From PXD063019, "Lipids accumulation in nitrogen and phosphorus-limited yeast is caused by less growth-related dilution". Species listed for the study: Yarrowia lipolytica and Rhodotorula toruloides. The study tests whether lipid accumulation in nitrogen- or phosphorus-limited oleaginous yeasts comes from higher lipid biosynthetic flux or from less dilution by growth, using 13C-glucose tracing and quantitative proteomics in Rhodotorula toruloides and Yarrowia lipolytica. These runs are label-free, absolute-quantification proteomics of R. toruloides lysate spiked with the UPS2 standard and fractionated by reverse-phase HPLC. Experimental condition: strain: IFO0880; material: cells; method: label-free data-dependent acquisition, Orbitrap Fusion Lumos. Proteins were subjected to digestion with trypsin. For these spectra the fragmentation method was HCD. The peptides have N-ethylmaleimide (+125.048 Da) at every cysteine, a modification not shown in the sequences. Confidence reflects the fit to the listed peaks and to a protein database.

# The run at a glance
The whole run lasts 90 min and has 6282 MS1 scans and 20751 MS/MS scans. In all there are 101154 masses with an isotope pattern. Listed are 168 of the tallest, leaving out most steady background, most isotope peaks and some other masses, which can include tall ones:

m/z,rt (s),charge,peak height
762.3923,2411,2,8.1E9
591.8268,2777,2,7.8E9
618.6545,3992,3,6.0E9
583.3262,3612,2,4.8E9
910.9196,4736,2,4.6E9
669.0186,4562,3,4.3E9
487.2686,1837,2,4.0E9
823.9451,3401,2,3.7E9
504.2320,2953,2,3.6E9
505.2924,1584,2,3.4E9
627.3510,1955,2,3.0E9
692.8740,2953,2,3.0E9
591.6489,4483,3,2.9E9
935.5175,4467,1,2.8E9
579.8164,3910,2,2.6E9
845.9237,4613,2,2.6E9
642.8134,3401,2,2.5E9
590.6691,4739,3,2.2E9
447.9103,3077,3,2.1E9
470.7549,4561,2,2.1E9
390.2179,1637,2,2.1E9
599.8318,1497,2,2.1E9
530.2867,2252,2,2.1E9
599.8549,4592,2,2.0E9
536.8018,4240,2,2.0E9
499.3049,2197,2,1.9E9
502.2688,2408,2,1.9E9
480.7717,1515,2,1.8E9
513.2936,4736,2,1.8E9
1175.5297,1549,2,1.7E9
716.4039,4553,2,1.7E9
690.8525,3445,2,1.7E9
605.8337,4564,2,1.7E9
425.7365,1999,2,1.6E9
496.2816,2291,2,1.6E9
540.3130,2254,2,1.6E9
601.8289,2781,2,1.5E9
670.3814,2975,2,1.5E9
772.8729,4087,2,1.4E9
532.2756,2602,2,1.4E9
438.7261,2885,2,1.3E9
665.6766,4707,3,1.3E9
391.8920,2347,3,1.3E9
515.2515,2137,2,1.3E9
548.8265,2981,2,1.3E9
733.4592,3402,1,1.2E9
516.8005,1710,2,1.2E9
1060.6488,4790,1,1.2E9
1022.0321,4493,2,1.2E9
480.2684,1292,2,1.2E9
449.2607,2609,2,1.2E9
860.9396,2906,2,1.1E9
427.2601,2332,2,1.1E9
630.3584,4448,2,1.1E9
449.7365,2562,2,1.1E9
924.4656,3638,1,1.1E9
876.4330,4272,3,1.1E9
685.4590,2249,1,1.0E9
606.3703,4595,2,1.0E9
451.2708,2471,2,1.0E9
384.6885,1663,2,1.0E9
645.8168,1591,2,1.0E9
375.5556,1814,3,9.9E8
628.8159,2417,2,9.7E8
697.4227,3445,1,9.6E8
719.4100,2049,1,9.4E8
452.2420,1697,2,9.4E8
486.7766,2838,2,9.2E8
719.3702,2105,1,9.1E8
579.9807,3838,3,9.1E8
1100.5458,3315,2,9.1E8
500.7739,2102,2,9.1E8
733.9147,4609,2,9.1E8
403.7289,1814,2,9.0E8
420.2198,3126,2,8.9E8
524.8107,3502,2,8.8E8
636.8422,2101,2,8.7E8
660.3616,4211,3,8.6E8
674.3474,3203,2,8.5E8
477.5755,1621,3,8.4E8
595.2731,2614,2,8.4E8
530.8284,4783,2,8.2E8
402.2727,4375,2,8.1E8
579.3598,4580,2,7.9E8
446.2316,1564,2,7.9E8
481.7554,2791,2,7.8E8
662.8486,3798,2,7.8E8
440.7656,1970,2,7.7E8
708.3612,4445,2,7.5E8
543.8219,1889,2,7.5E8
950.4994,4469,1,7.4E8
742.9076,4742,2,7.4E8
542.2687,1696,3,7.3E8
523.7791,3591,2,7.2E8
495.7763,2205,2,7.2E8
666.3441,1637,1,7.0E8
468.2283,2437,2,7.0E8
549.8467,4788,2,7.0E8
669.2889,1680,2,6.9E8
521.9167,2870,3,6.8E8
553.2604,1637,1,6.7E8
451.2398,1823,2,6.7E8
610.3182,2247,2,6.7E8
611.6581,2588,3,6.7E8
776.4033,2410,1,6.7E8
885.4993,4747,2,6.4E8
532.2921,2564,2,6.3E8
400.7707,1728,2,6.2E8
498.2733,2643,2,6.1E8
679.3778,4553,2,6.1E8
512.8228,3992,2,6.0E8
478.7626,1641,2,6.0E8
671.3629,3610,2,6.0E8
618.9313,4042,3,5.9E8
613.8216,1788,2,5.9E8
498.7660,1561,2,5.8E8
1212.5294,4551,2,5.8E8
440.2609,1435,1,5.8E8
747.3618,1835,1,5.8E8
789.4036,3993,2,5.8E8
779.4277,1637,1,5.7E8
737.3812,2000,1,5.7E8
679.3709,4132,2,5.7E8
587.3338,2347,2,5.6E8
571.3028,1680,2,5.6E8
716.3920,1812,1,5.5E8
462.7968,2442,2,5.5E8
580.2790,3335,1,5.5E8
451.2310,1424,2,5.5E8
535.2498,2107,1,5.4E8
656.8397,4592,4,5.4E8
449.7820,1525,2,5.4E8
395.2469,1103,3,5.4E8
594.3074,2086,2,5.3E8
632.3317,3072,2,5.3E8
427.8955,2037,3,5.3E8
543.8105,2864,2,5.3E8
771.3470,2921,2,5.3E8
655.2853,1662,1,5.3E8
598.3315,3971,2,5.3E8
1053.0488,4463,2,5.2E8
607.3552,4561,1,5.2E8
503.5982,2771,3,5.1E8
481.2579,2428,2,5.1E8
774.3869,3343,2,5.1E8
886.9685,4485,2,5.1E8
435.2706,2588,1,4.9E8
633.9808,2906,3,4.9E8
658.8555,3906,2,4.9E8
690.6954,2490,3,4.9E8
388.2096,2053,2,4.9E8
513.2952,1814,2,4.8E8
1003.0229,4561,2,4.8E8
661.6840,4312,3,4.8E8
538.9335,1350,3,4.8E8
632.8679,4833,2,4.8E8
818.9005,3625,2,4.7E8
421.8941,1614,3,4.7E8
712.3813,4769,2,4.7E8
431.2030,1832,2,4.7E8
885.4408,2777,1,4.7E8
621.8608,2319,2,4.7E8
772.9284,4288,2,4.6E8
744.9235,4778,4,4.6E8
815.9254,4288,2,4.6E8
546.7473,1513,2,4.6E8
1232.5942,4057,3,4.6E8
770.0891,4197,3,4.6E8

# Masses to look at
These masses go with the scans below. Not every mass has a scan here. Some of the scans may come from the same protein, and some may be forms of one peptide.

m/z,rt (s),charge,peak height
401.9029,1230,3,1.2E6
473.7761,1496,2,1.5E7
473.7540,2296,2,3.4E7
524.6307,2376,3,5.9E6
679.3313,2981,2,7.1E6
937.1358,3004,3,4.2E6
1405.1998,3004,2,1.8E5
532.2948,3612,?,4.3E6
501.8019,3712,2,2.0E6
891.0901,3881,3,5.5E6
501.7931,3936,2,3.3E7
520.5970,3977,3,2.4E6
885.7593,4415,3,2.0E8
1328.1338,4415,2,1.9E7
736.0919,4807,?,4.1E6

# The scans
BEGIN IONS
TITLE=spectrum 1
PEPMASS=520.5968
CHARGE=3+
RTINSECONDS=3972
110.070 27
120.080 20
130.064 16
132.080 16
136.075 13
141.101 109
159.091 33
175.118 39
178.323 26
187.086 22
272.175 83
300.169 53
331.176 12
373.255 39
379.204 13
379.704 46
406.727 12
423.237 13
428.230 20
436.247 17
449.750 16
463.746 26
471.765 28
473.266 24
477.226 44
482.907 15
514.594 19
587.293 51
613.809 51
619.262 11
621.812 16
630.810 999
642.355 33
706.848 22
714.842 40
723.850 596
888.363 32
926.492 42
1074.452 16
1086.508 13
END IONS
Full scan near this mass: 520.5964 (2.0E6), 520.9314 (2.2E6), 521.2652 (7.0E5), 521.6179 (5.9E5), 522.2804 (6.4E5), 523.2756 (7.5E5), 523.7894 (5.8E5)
Candidate: IWSCFRPGDVVR
Estimated probability: 99%
Runners-up: none close
Source protein: RHTO0S08e04874g1_1 (RHTO0S_08e04874g, A0A061B1C2)
Assigned peaks:
mz,ion
120.080,imm(F)
159.091,imm(W)
175.118,y1
272.175,a2
300.169,b2
373.255,y3
473.266,y8^2
514.594,prec-H2O^3
587.293,y9^2
619.262,int(SCFR)
630.810,y10^2
642.355,y6
714.842,y11-H2O^2
723.850,y11^2

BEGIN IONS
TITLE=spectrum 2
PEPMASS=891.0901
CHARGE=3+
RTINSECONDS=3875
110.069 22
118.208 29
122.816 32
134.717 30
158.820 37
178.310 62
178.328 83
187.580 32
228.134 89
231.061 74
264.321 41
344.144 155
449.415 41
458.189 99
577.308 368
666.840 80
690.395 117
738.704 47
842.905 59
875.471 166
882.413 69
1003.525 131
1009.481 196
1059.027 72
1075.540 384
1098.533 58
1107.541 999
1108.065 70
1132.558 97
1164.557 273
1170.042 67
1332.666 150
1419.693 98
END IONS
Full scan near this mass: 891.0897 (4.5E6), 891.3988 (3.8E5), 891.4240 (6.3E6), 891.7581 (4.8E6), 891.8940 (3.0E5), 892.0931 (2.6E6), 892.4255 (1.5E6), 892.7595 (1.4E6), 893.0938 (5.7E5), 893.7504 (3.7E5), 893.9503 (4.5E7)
Candidate: DDINPVSM[Oxidation]VHQSPTMQGQLPGFTR
Estimated probability: 99%
Runners-up: none close
Source protein: Alternative oxidase (RHTO0S_09e04192g, A0A061B4L4)
Assigned peaks:
mz,ion
110.069,imm(H)
228.134,int(IN)
231.061,b2
344.144,b3
458.189,b4
577.308,y5
666.840,y12^2
690.395,y6
842.905,y15^2
875.471,y8
1003.525,y9
1009.481,y18^2
1059.027,y19^2
1075.540,y20-CH4SO^2
1098.533,y20-H2O^2
1107.541,y20^2
1132.558,y21-CH4SO^2
1164.557,y21^2
1332.666,y12
1419.693,y13

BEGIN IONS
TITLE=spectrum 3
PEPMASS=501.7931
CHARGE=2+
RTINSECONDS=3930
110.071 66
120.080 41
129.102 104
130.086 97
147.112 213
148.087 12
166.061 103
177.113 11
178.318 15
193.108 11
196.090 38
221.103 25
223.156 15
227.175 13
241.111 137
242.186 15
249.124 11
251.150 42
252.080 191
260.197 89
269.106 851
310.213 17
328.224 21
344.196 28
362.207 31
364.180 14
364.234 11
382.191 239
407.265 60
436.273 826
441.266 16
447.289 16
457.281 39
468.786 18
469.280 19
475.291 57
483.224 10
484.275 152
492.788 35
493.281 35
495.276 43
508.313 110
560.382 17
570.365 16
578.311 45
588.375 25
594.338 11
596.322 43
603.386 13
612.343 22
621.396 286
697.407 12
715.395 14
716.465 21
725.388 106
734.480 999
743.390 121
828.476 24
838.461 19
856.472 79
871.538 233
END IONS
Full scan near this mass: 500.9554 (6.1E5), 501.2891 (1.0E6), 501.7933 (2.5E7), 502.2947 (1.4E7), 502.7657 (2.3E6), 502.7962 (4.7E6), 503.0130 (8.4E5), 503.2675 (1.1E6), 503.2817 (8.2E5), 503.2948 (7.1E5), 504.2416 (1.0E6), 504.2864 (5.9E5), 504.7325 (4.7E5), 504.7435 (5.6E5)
Candidate: MHLLTFLK
Estimated probability: 99%
Runners-up: none close
Source protein: Alternative oxidase (RHTO0S_09e04192g, A0A061B4L4)
Assigned peaks:
mz,ion
110.071,imm(H)
120.080,imm(F)
129.102,y1-H2O
130.086,y1-NH3
147.112,y1
223.156,int(HL-CO)
227.175,int(LL)
241.111,a2
242.186,y2-H2O
249.124,int(TF)
251.150,int(HL)
260.197,y2
269.106,b2
310.213,int(LLT-H2O)
328.224,int(LLT)
344.196,int(LTF-H2O)
362.207,int(LTF)
364.180,b3-H2O
364.234,int(HLL)
382.191,b3
407.265,y3
436.273,y7^2
475.291,int(LLTF)
492.788,prec-H2O^2
493.281,prec-NH3^2
495.276,b4
508.313,y4
578.311,b5-H2O
596.322,b5
603.386,y5-H2O
621.396,y5
715.395,a6
716.465,y6-H2O
734.480,y6
743.390,b6
828.476,a7
838.461,b7-H2O
856.472,b7
871.538,y7

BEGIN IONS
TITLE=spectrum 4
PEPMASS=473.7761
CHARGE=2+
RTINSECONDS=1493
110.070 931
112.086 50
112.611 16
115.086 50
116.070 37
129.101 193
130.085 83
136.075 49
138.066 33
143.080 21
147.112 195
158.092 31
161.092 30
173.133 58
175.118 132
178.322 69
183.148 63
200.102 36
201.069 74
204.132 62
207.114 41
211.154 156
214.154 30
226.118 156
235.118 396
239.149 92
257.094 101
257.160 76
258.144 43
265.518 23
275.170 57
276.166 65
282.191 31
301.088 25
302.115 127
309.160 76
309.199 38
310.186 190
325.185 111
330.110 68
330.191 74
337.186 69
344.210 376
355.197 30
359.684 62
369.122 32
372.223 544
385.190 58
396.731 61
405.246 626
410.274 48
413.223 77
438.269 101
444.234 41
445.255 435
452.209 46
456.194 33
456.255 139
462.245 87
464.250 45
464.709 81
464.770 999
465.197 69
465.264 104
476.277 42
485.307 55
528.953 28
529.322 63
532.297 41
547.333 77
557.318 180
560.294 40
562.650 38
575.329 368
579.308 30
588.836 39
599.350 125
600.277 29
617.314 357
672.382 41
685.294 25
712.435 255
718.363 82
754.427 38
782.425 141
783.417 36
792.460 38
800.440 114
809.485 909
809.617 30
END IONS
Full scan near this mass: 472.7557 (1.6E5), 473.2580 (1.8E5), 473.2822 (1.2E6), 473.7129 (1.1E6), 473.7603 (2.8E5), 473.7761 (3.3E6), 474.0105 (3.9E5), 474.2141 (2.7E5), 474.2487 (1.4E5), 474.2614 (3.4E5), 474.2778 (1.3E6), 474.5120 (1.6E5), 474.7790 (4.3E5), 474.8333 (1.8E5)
Candidate: HPLNIPQK
Estimated probability: 99%
Runners-up: none close
Source protein: Uncharacterized protein (FGENESH: predicted gene_12.47, A0A0K3CS67)
Assigned peaks:
mz,ion
110.070,imm(H)
129.101,y1-H2O
130.085,y1-NH3
147.112,y1
226.118,int(PQ)
235.118,b2
257.160,y2-H2O
258.144,y2-NH3
275.170,y2
325.185,int(PLN)
330.191,b3-H2O
355.197,y3-NH3
372.223,y3
396.731,y7-NH3^2
405.246,y7^2
438.269,int(PLNI)
444.234,b4-H2O
462.245,b4
464.770,prec-H2O^2
465.264,prec-NH3^2
485.307,y4
547.333,a5
557.318,b5-H2O
575.329,b5
599.350,y5
672.382,b6
712.435,y6
782.425,b7-H2O
783.417,b7-NH3
792.460,y7-NH3
800.440,b7
809.485,y7

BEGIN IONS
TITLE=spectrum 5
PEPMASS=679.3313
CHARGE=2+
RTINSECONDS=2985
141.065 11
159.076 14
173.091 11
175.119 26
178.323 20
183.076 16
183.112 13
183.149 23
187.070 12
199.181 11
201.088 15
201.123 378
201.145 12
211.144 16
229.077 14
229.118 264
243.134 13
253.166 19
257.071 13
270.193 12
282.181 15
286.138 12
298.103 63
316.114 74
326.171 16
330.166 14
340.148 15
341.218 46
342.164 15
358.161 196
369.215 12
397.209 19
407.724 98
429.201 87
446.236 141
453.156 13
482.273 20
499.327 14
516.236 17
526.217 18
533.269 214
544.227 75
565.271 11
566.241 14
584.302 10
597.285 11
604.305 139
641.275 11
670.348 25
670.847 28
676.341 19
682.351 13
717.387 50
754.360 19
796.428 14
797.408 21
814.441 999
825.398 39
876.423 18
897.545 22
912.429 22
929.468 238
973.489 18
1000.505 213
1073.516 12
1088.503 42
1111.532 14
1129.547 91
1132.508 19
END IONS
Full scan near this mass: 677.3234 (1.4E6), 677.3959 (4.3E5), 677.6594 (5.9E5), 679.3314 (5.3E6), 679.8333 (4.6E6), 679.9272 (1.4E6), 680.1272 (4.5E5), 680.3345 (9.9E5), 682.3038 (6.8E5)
Candidate: DLEADPLASPSSR
Estimated probability: 99%
Runners-up: none close
Source protein: FGENESH: predicted gene_8.182 protein (FGENESH: predicted gene_8.182, A0A0K3CMS5)
Assigned peaks:
mz,ion
141.065,int(AS-H2O)
159.076,int(AS)
173.091,int(EA-CO)
175.119,y1
183.076,int(EA-H2O)
183.149,int(PL-CO)
187.070,int(AD)
201.088,int(EA)
201.123,a2
211.144,int(PL)
229.118,b2
243.134,int(LE)
282.181,int(PLA)
298.103,int(EAD-H2O)
316.114,int(EAD)
326.171,int(DPL)
330.166,a3
340.148,b3-H2O
358.161,b3
369.215,int(PLAS)
397.209,int(ADPL)
407.724,y8^2
429.201,b4
446.236,y4
516.236,y5-NH3
526.217,b5-H2O
533.269,y5
544.227,b5
565.271,y11^2
604.305,y6
641.275,b6
717.387,y7
754.360,b7
796.428,y8-H2O
797.408,y8-NH3
814.441,y8
825.398,b8
912.429,b9
929.468,y9
1000.505,y10
1111.532,y11-H2O
1129.547,y11

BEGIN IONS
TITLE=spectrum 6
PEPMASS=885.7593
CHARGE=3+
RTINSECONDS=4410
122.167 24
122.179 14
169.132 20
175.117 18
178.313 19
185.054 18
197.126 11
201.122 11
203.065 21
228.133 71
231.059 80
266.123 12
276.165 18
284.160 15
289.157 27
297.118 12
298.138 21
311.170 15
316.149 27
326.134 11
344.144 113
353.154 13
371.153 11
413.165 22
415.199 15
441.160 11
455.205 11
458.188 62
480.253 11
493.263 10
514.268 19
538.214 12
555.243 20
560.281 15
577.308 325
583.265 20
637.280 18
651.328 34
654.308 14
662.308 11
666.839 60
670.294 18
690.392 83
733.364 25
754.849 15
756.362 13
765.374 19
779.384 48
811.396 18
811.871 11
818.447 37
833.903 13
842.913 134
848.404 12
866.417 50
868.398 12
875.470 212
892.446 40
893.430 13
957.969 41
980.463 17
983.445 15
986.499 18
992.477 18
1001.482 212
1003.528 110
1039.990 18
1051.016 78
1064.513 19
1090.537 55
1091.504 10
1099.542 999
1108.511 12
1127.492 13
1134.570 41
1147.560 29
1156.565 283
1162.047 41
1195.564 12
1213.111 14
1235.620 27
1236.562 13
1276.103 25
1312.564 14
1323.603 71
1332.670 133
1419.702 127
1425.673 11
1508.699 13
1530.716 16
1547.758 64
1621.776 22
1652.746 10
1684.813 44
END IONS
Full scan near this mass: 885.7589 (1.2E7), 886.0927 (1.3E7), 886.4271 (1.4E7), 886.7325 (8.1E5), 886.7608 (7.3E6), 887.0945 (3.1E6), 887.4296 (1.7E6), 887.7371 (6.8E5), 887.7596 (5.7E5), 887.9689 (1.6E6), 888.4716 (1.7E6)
Compared with scan 2, the neutral mass is about 15.99 Da lighter. The peaks in common include scan 2's y5, y6, y8, y9, y12, y12^2, y13 and y15^2. Shifted by that mass, divided by the ion's charge: scan 2's y18^2 to 1001.482, y19^2 to 1051.016, y20^2 to 1099.542, y21^2 to 1156.565.
Candidate: DDINPVSMVHQSPTMQGQLPGFTR
Estimated probability: 99%
Runners-up: none close
Source protein: Alternative oxidase (RHTO0S_09e04192g, A0A061B4L4)
Assigned peaks:
mz,ion
169.132,int(PV-CO)
175.117,y1
197.126,int(PV)
203.065,a2
228.133,int(IN)
231.059,b2
266.123,int(HQ)
276.165,y2
284.160,int(PVS)
289.157,y5^2
311.170,int(NPV)
316.149,a3
326.134,b3-H2O
344.144,b3
353.154,int(HQS)
415.199,int(PVSM)
441.160,b4-NH3
455.205,int(SMVH)
458.188,b4
480.253,y4
493.263,y9-H2O^2
514.268,int(PVSMV)
538.214,b5-NH3
555.243,b5
560.281,y5-NH3
577.308,y5
637.280,b6-NH3
651.328,int(PVSMVH)
654.308,b6
662.308,b12^2
666.839,y12^2
690.392,y6
765.374,y14-H2O^2
818.447,y7
833.903,y15-H2O^2
842.913,y15^2
875.470,y8
892.446,y16^2
957.969,y17^2
983.445,b18^2
986.499,y9-NH3
992.477,y18-H2O^2
1001.482,y18^2
1003.528,y9
1039.990,b19^2
1051.016,y19^2
1090.537,y20-H2O^2
1099.542,y20^2
1108.511,b10
1134.570,y10
1147.560,y21-H2O^2
1156.565,y21^2
1213.111,y22^2
1235.620,y11
1236.562,b11
1323.603,b12
1332.670,y12
1419.702,y13
1530.716,y14-NH3
1547.758,y14
1652.746,b15
1684.813,y15

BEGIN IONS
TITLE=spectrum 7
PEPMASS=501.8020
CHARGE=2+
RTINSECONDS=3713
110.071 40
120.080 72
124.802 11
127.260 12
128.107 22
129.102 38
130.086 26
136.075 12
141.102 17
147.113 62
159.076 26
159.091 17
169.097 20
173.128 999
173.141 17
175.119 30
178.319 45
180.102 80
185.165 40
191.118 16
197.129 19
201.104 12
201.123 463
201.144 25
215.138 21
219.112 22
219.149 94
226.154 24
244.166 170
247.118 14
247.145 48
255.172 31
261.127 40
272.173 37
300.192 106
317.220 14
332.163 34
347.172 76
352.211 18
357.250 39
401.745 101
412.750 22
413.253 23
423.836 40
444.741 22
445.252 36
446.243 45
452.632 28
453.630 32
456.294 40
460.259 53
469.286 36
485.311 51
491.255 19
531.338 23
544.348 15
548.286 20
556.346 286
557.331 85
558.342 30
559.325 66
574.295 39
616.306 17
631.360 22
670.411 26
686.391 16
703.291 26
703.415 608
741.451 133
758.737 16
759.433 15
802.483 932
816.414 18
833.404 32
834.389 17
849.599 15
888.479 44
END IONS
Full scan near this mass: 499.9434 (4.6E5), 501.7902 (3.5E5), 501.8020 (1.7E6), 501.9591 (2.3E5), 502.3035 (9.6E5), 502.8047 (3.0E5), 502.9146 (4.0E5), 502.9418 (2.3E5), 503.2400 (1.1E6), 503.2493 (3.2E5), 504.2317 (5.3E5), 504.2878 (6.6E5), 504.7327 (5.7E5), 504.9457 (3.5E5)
Candidate: SIVFAQLPK
Estimated probability: 99%
Runners-up: none close
Source protein: glutathione transferase (FGENESH: predicted gene_1.483, A0A0K3C7I6)
Assigned peaks:
mz,ion
120.080,imm(F)
129.102,y1-H2O
130.086,y1-NH3
147.113,y1
173.128,a2
191.118,int(FA-CO)
201.123,b2
219.112,int(FA)
219.149,int(VF-CO)
226.154,y2-H2O
244.166,y2
247.145,int(VF)
300.192,b3
347.172,int(FAQ)
352.211,y6^2
357.250,y3
401.745,y7^2
446.243,int(VFAQ)
460.259,int(FAQL)
485.311,y4
556.346,y5
686.391,y6-NH3
703.415,y6
802.483,y7

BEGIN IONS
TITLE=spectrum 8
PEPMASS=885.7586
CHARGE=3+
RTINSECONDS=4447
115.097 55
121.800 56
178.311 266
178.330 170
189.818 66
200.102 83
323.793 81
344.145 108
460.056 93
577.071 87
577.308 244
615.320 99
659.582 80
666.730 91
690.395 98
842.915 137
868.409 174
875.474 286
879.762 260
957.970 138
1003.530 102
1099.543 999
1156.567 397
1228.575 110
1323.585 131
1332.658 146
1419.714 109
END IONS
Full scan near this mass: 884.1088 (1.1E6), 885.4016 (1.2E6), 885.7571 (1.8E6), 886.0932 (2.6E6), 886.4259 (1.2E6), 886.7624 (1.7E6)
Same precursor as scan 6. Recurring here: scan 6's y6, y8, y9, y13, y15^2, y17^2, y20^2 and y21^2.
Candidate: DDINPVSMVHQSPTMQGQLPGFTR
Estimated probability: 90%
Runners-up: none close
Source protein: Alternative oxidase (RHTO0S_09e04192g, A0A061B4L4)
Assigned peaks:
mz,ion
344.145,b3
577.308,y5
690.395,y6
842.915,y15^2
875.474,y8
879.762,prec-H2O^3
957.970,y17^2
1003.530,y9
1099.543,y20^2
1156.567,y21^2
1419.714,y13

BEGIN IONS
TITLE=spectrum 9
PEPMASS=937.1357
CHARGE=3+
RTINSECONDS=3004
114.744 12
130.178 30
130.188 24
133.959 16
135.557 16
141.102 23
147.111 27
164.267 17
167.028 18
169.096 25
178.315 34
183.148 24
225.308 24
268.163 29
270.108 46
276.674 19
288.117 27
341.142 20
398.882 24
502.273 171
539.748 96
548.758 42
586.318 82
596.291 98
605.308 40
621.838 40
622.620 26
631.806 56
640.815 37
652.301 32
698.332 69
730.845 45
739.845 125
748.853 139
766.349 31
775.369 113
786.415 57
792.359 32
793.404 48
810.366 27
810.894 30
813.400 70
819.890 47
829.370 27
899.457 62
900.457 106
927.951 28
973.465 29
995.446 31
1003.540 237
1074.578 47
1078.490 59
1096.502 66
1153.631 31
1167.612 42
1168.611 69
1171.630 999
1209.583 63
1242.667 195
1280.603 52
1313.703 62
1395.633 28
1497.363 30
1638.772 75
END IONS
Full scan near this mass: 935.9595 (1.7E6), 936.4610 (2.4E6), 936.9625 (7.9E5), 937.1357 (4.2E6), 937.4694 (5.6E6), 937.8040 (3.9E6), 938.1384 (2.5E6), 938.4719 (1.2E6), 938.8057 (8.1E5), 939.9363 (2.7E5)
Candidate: EASQHVASNATLADTAAPAPLSTSANSVK
Estimated probability: 98%
Runners-up: none close
Source protein: Alpha/Beta hydrolase fold (FGENESH: predicted gene_12.291, A0A0K3CP92)
Assigned peaks:
mz,ion
141.102,int(AP-CO)
147.111,y1
169.096,int(AP)
270.108,b3-H2O
288.117,b3
502.273,y10^2
539.748,b11-H2O^2
548.758,b11^2
586.318,y12^2
596.291,b12-H2O^2
621.838,y13^2
631.806,b13-H2O^2
640.815,b13^2
652.301,b6
698.332,b14^2
739.845,b15-H2O^2
748.853,b15^2
775.369,b16-H2O^2
792.359,b8-H2O
793.404,y8
810.366,b8
819.890,b17^2
899.457,y19-NH3^2
995.446,b10
1003.540,y10
1074.578,y11
1078.490,b11-H2O
1096.502,b11
1153.631,y12-H2O
1171.630,y12
1209.583,b12
1242.667,y13
1313.703,y14
1395.633,b14
1638.772,b17

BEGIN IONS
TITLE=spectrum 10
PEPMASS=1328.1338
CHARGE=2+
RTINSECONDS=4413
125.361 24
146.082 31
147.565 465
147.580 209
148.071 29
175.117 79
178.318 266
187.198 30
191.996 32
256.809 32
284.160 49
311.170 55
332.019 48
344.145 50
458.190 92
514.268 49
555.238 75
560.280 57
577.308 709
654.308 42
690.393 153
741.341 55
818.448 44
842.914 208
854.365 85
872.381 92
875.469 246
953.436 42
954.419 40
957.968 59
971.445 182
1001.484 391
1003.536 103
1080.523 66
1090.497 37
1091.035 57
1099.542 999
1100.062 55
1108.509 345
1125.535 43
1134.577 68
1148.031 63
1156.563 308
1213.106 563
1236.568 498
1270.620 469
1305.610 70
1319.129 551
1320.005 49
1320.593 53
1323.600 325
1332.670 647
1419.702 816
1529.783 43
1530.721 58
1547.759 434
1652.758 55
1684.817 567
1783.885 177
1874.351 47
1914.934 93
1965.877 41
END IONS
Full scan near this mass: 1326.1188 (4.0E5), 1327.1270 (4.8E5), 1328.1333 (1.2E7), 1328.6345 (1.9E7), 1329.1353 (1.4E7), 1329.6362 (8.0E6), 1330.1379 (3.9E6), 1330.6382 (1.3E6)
The same neutral mass as scan 8, at another charge. Shared peaks include scan 8's y6, y8, y9, y13, y15^2, y17^2, y20^2 and y21^2.
Candidate: DDINPVSMVHQSPTMQGQLPGFTR
Estimated probability: 99%
Runners-up: none close
Source protein: Alternative oxidase (RHTO0S_09e04192g, A0A061B4L4)
Assigned peaks:
mz,ion
175.117,y1
284.160,int(PVS)
311.170,int(NPV)
344.145,b3
458.190,b4
514.268,int(PVSMV)
555.238,b5
560.280,y5-NH3
577.308,y5
654.308,b6
690.393,y6
741.341,b7
818.448,y7
842.914,y15^2
854.365,b8-H2O
872.381,b8
875.469,y8
953.436,b9-H2O
954.419,b9-NH3
957.968,y17^2
971.445,b9
1001.484,y18^2
1003.536,y9
1090.497,b10-H2O
1091.035,y20-NH3^2
1099.542,y20^2
1108.509,b10
1134.577,y10
1156.563,y21^2
1213.106,y22^2
1236.568,b11
1270.620,y23^2
1319.129,prec-H2O^2
1323.600,b12
1332.670,y12
1419.702,y13
1530.721,y14-NH3
1547.759,y14
1684.817,y15
1783.885,y16
1914.934,y17
1965.877,b18

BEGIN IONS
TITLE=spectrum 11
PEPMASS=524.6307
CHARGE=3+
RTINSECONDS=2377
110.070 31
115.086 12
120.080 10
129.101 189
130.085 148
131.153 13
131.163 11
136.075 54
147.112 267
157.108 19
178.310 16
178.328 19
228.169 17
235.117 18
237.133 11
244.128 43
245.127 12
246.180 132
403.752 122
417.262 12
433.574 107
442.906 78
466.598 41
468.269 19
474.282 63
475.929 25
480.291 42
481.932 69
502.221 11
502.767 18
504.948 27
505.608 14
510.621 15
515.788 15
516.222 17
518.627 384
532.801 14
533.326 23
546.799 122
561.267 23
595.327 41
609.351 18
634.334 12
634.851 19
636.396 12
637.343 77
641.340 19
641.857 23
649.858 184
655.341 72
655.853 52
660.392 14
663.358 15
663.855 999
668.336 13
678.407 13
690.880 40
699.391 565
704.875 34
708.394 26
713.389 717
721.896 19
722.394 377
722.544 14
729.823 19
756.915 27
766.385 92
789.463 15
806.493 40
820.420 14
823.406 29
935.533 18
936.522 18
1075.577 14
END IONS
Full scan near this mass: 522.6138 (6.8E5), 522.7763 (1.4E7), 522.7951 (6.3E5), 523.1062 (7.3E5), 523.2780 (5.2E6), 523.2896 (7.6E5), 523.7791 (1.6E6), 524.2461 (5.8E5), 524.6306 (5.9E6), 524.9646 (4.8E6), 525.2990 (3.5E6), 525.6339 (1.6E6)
Candidate: RFLGYEGLRPHVK
Estimated probability: 99%
Runners-up: none close
Source protein: Uncharacterized protein (FGENESH: predicted gene_12.47, A0A0K3CS67)
Assigned peaks:
mz,ion
110.070,imm(H)
120.080,imm(F)
129.101,y1-H2O
130.085,y1-NH3
136.075,imm(Y)
147.112,y1
228.169,y2-H2O
235.117,int(PH)
237.133,int(HV)
246.180,y2
403.752,y7^2
417.262,b3
468.269,y8^2
474.282,b4
480.291,y4
518.627,prec-H2O^3
546.799,b9^2
595.327,b10^2
609.351,a5
634.851,y11^2
636.396,y5
637.343,b5
655.341,b11-NH3^2
663.855,b11^2
699.391,y12-H2O^2
704.875,b12-NH3^2
708.394,y12^2
713.389,b12^2
766.385,b6
789.463,y7-NH3
806.493,y7
823.406,b7
935.533,y8
1075.577,b9-NH3

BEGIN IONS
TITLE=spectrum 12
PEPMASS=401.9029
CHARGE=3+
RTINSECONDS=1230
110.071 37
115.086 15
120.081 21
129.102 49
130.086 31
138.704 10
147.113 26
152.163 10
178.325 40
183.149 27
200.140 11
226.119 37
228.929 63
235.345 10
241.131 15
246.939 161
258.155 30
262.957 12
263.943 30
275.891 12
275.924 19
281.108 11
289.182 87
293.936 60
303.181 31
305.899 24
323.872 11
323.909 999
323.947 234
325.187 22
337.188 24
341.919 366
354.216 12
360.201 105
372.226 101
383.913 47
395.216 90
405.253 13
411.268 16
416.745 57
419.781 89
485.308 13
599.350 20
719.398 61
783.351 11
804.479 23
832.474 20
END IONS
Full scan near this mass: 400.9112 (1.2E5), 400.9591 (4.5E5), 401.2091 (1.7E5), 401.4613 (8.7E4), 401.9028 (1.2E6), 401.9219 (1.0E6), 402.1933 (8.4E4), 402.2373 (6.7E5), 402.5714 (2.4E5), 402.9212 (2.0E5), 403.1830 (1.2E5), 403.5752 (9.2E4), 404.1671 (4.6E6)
Relative to scan 4, the neutral mass is about 257.15 Da heavier. Recurring here: that scan's y1, y3, y4, y5 and y7^2. Moved by the same mass: that scan's b4 to 719.398 (b6 here), b5 to 832.474 (b7 here).
Candidate: TRHPLNIPQK
Estimated probability: 99%
Runners-up: none close
Source protein: Uncharacterized protein (FGENESH: predicted gene_12.47, A0A0K3CS67)
Assigned peaks:
mz,ion
110.071,imm(H)
129.102,y1-H2O
130.086,y1-NH3
147.113,y1
241.131,b2-NH3
258.155,b2
303.181,b5^2
325.187,int(PLN)
354.216,y3-H2O
360.201,b6^2
372.226,y3
395.216,b3
405.253,y7^2
416.745,b7^2
485.308,y4
599.350,y5
719.398,b6
832.474,b7

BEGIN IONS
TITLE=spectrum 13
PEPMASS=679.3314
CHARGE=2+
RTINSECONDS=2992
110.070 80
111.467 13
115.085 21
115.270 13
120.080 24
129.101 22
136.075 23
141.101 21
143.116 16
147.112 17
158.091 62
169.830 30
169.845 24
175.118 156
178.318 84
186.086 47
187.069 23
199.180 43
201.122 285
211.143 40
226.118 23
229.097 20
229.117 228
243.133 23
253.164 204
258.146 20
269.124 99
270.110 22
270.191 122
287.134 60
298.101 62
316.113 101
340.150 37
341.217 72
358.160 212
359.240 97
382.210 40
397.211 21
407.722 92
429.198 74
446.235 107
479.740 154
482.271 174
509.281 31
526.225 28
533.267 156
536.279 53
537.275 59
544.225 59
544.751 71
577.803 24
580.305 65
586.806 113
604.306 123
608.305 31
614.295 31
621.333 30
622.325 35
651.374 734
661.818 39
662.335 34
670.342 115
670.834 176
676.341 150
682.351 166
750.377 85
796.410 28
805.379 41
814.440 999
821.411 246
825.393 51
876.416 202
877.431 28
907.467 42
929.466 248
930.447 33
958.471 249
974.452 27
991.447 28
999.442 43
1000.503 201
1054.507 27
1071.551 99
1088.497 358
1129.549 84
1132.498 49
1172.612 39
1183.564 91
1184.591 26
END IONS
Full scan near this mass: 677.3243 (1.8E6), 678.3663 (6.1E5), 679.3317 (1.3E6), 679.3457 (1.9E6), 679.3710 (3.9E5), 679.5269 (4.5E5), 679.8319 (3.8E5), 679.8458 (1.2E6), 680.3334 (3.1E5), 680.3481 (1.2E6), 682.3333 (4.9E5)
The same precursor as scan 5 and at about the same time. Recurring here: that scan's y4, y5, y6, y8, y8^2, y9, y10 and y11.
Candidate: DLEADPLASPSSR
Estimated probability: 99%
Runners-up: none close
Source protein: FGENESH: predicted gene_8.182 protein (FGENESH: predicted gene_8.182, A0A0K3CMS5)
Assigned peaks:
mz,ion
158.091,y1-NH3
175.118,y1
201.122,a2
229.117,b2
298.101,int(EAD-H2O)
316.113,int(EAD)
340.150,b3-H2O
358.160,b3
407.722,y8^2
429.198,b4
446.235,y4
533.267,y5
544.225,b5
604.306,y6
814.440,y8
825.393,b8
929.466,y9
1000.503,y10
1129.549,y11

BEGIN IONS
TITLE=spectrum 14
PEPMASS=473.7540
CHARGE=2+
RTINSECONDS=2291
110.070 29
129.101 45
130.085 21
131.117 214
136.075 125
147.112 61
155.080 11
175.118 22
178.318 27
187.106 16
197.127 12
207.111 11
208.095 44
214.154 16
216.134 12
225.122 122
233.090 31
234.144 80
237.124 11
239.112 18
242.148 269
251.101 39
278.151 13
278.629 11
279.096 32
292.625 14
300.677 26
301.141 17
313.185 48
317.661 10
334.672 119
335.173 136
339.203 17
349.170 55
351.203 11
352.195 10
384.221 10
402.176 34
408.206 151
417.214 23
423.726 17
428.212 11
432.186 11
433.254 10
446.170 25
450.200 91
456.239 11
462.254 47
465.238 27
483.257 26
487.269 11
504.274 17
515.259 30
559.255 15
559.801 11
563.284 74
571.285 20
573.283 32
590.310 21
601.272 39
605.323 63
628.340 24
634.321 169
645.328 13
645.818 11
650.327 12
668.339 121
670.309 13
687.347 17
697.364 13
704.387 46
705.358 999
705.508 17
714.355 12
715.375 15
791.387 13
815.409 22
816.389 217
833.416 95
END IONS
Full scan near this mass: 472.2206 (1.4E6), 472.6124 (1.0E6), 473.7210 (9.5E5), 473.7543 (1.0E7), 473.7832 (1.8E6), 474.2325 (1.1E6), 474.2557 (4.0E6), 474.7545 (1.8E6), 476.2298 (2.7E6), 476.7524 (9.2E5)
Candidate: LQAAIDGMK
Estimated probability: 99%
Runners-up: none close
Source protein: Uncharacterized protein (FGENESH: predicted gene_12.47, A0A0K3CS67)
Assigned peaks:
mz,ion
129.101,y1-H2O
130.085,y1-NH3
147.112,y1
214.154,a2
225.122,b2-NH3
242.148,b2
278.151,y2
313.185,b3
317.661,y6^2
335.173,y3
384.221,b4
408.206,y8-H2O^2
417.214,y8^2
432.186,y4-H2O
450.200,y4
465.238,prec-NH3^2
563.284,y5
634.321,y6
687.347,y7-H2O
705.358,y7
815.409,y8-H2O
816.389,y8-NH3
833.416,y8
Further peaks fit a co-eluting peptide: KGDYHLVTTLDR/3 at m/z 473.25, with y1 175.118, y4 504.274, b5 601.272, y5 605.323, y6 704.387, b6 714.355

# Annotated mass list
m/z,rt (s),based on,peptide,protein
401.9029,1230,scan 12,TRHPLNIPQK,Uncharacterized protein (A0A0K3CS67)
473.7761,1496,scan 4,HPLNIPQK,Uncharacterized protein (A0A0K3CS67)
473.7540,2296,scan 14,LQAAIDGMK,Uncharacterized protein (A0A0K3CS67)
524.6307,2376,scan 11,RFLGYEGLRPHVK,Uncharacterized protein (A0A0K3CS67)
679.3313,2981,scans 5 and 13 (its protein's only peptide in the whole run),DLEADPLASPSSR,FGENESH: predicted gene_8.182 protein (A0A0K3CMS5) (rests on one peptide)
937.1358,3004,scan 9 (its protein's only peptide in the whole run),EASQHVASNATLADTAAPAPLSTSANSVK,Alpha/Beta hydrolase fold (A0A0K3CP92) (rests on one peptide)
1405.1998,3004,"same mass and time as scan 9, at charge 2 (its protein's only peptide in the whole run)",EASQHVASNATLADTAAPAPLSTSANSVK,Alpha/Beta hydrolase fold (A0A0K3CP92) (rests on one peptide)
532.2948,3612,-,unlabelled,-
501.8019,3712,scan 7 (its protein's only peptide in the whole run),SIVFAQLPK,glutathione transferase (A0A0K3C7I6) (rests on one peptide)
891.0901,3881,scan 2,DDINPVSM[Oxidation]VHQSPTMQGQLPGFTR,Alternative oxidase (A0A061B4L4)
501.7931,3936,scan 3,MHLLTFLK,Alternative oxidase (A0A061B4L4)
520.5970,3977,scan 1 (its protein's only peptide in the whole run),IWSCFRPGDVVR,RHTO0S08e04874g1_1 (A0A061B1C2) (rests on one peptide)
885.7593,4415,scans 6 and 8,DDINPVSMVHQSPTMQGQLPGFTR,Alternative oxidase (A0A061B4L4)
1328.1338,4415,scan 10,DDINPVSMVHQSPTMQGQLPGFTR,Alternative oxidase (A0A061B4L4)
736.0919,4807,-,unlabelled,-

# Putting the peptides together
- Scans 2, 3, 6, 8 and 10: 2 peptides of Alternative oxidase (RHTO0S_09e04192g, A0A061B4L4). These scans cover residues 224-231 and 346-369 of its 396 residues.
- Scans 4, 11, 12 and 14: 4 peptides of Uncharacterized protein (FGENESH: predicted gene_12.47, A0A0K3CS67). These scans cover residues 114-126, 210-219 and 341-349 of its 521 residues.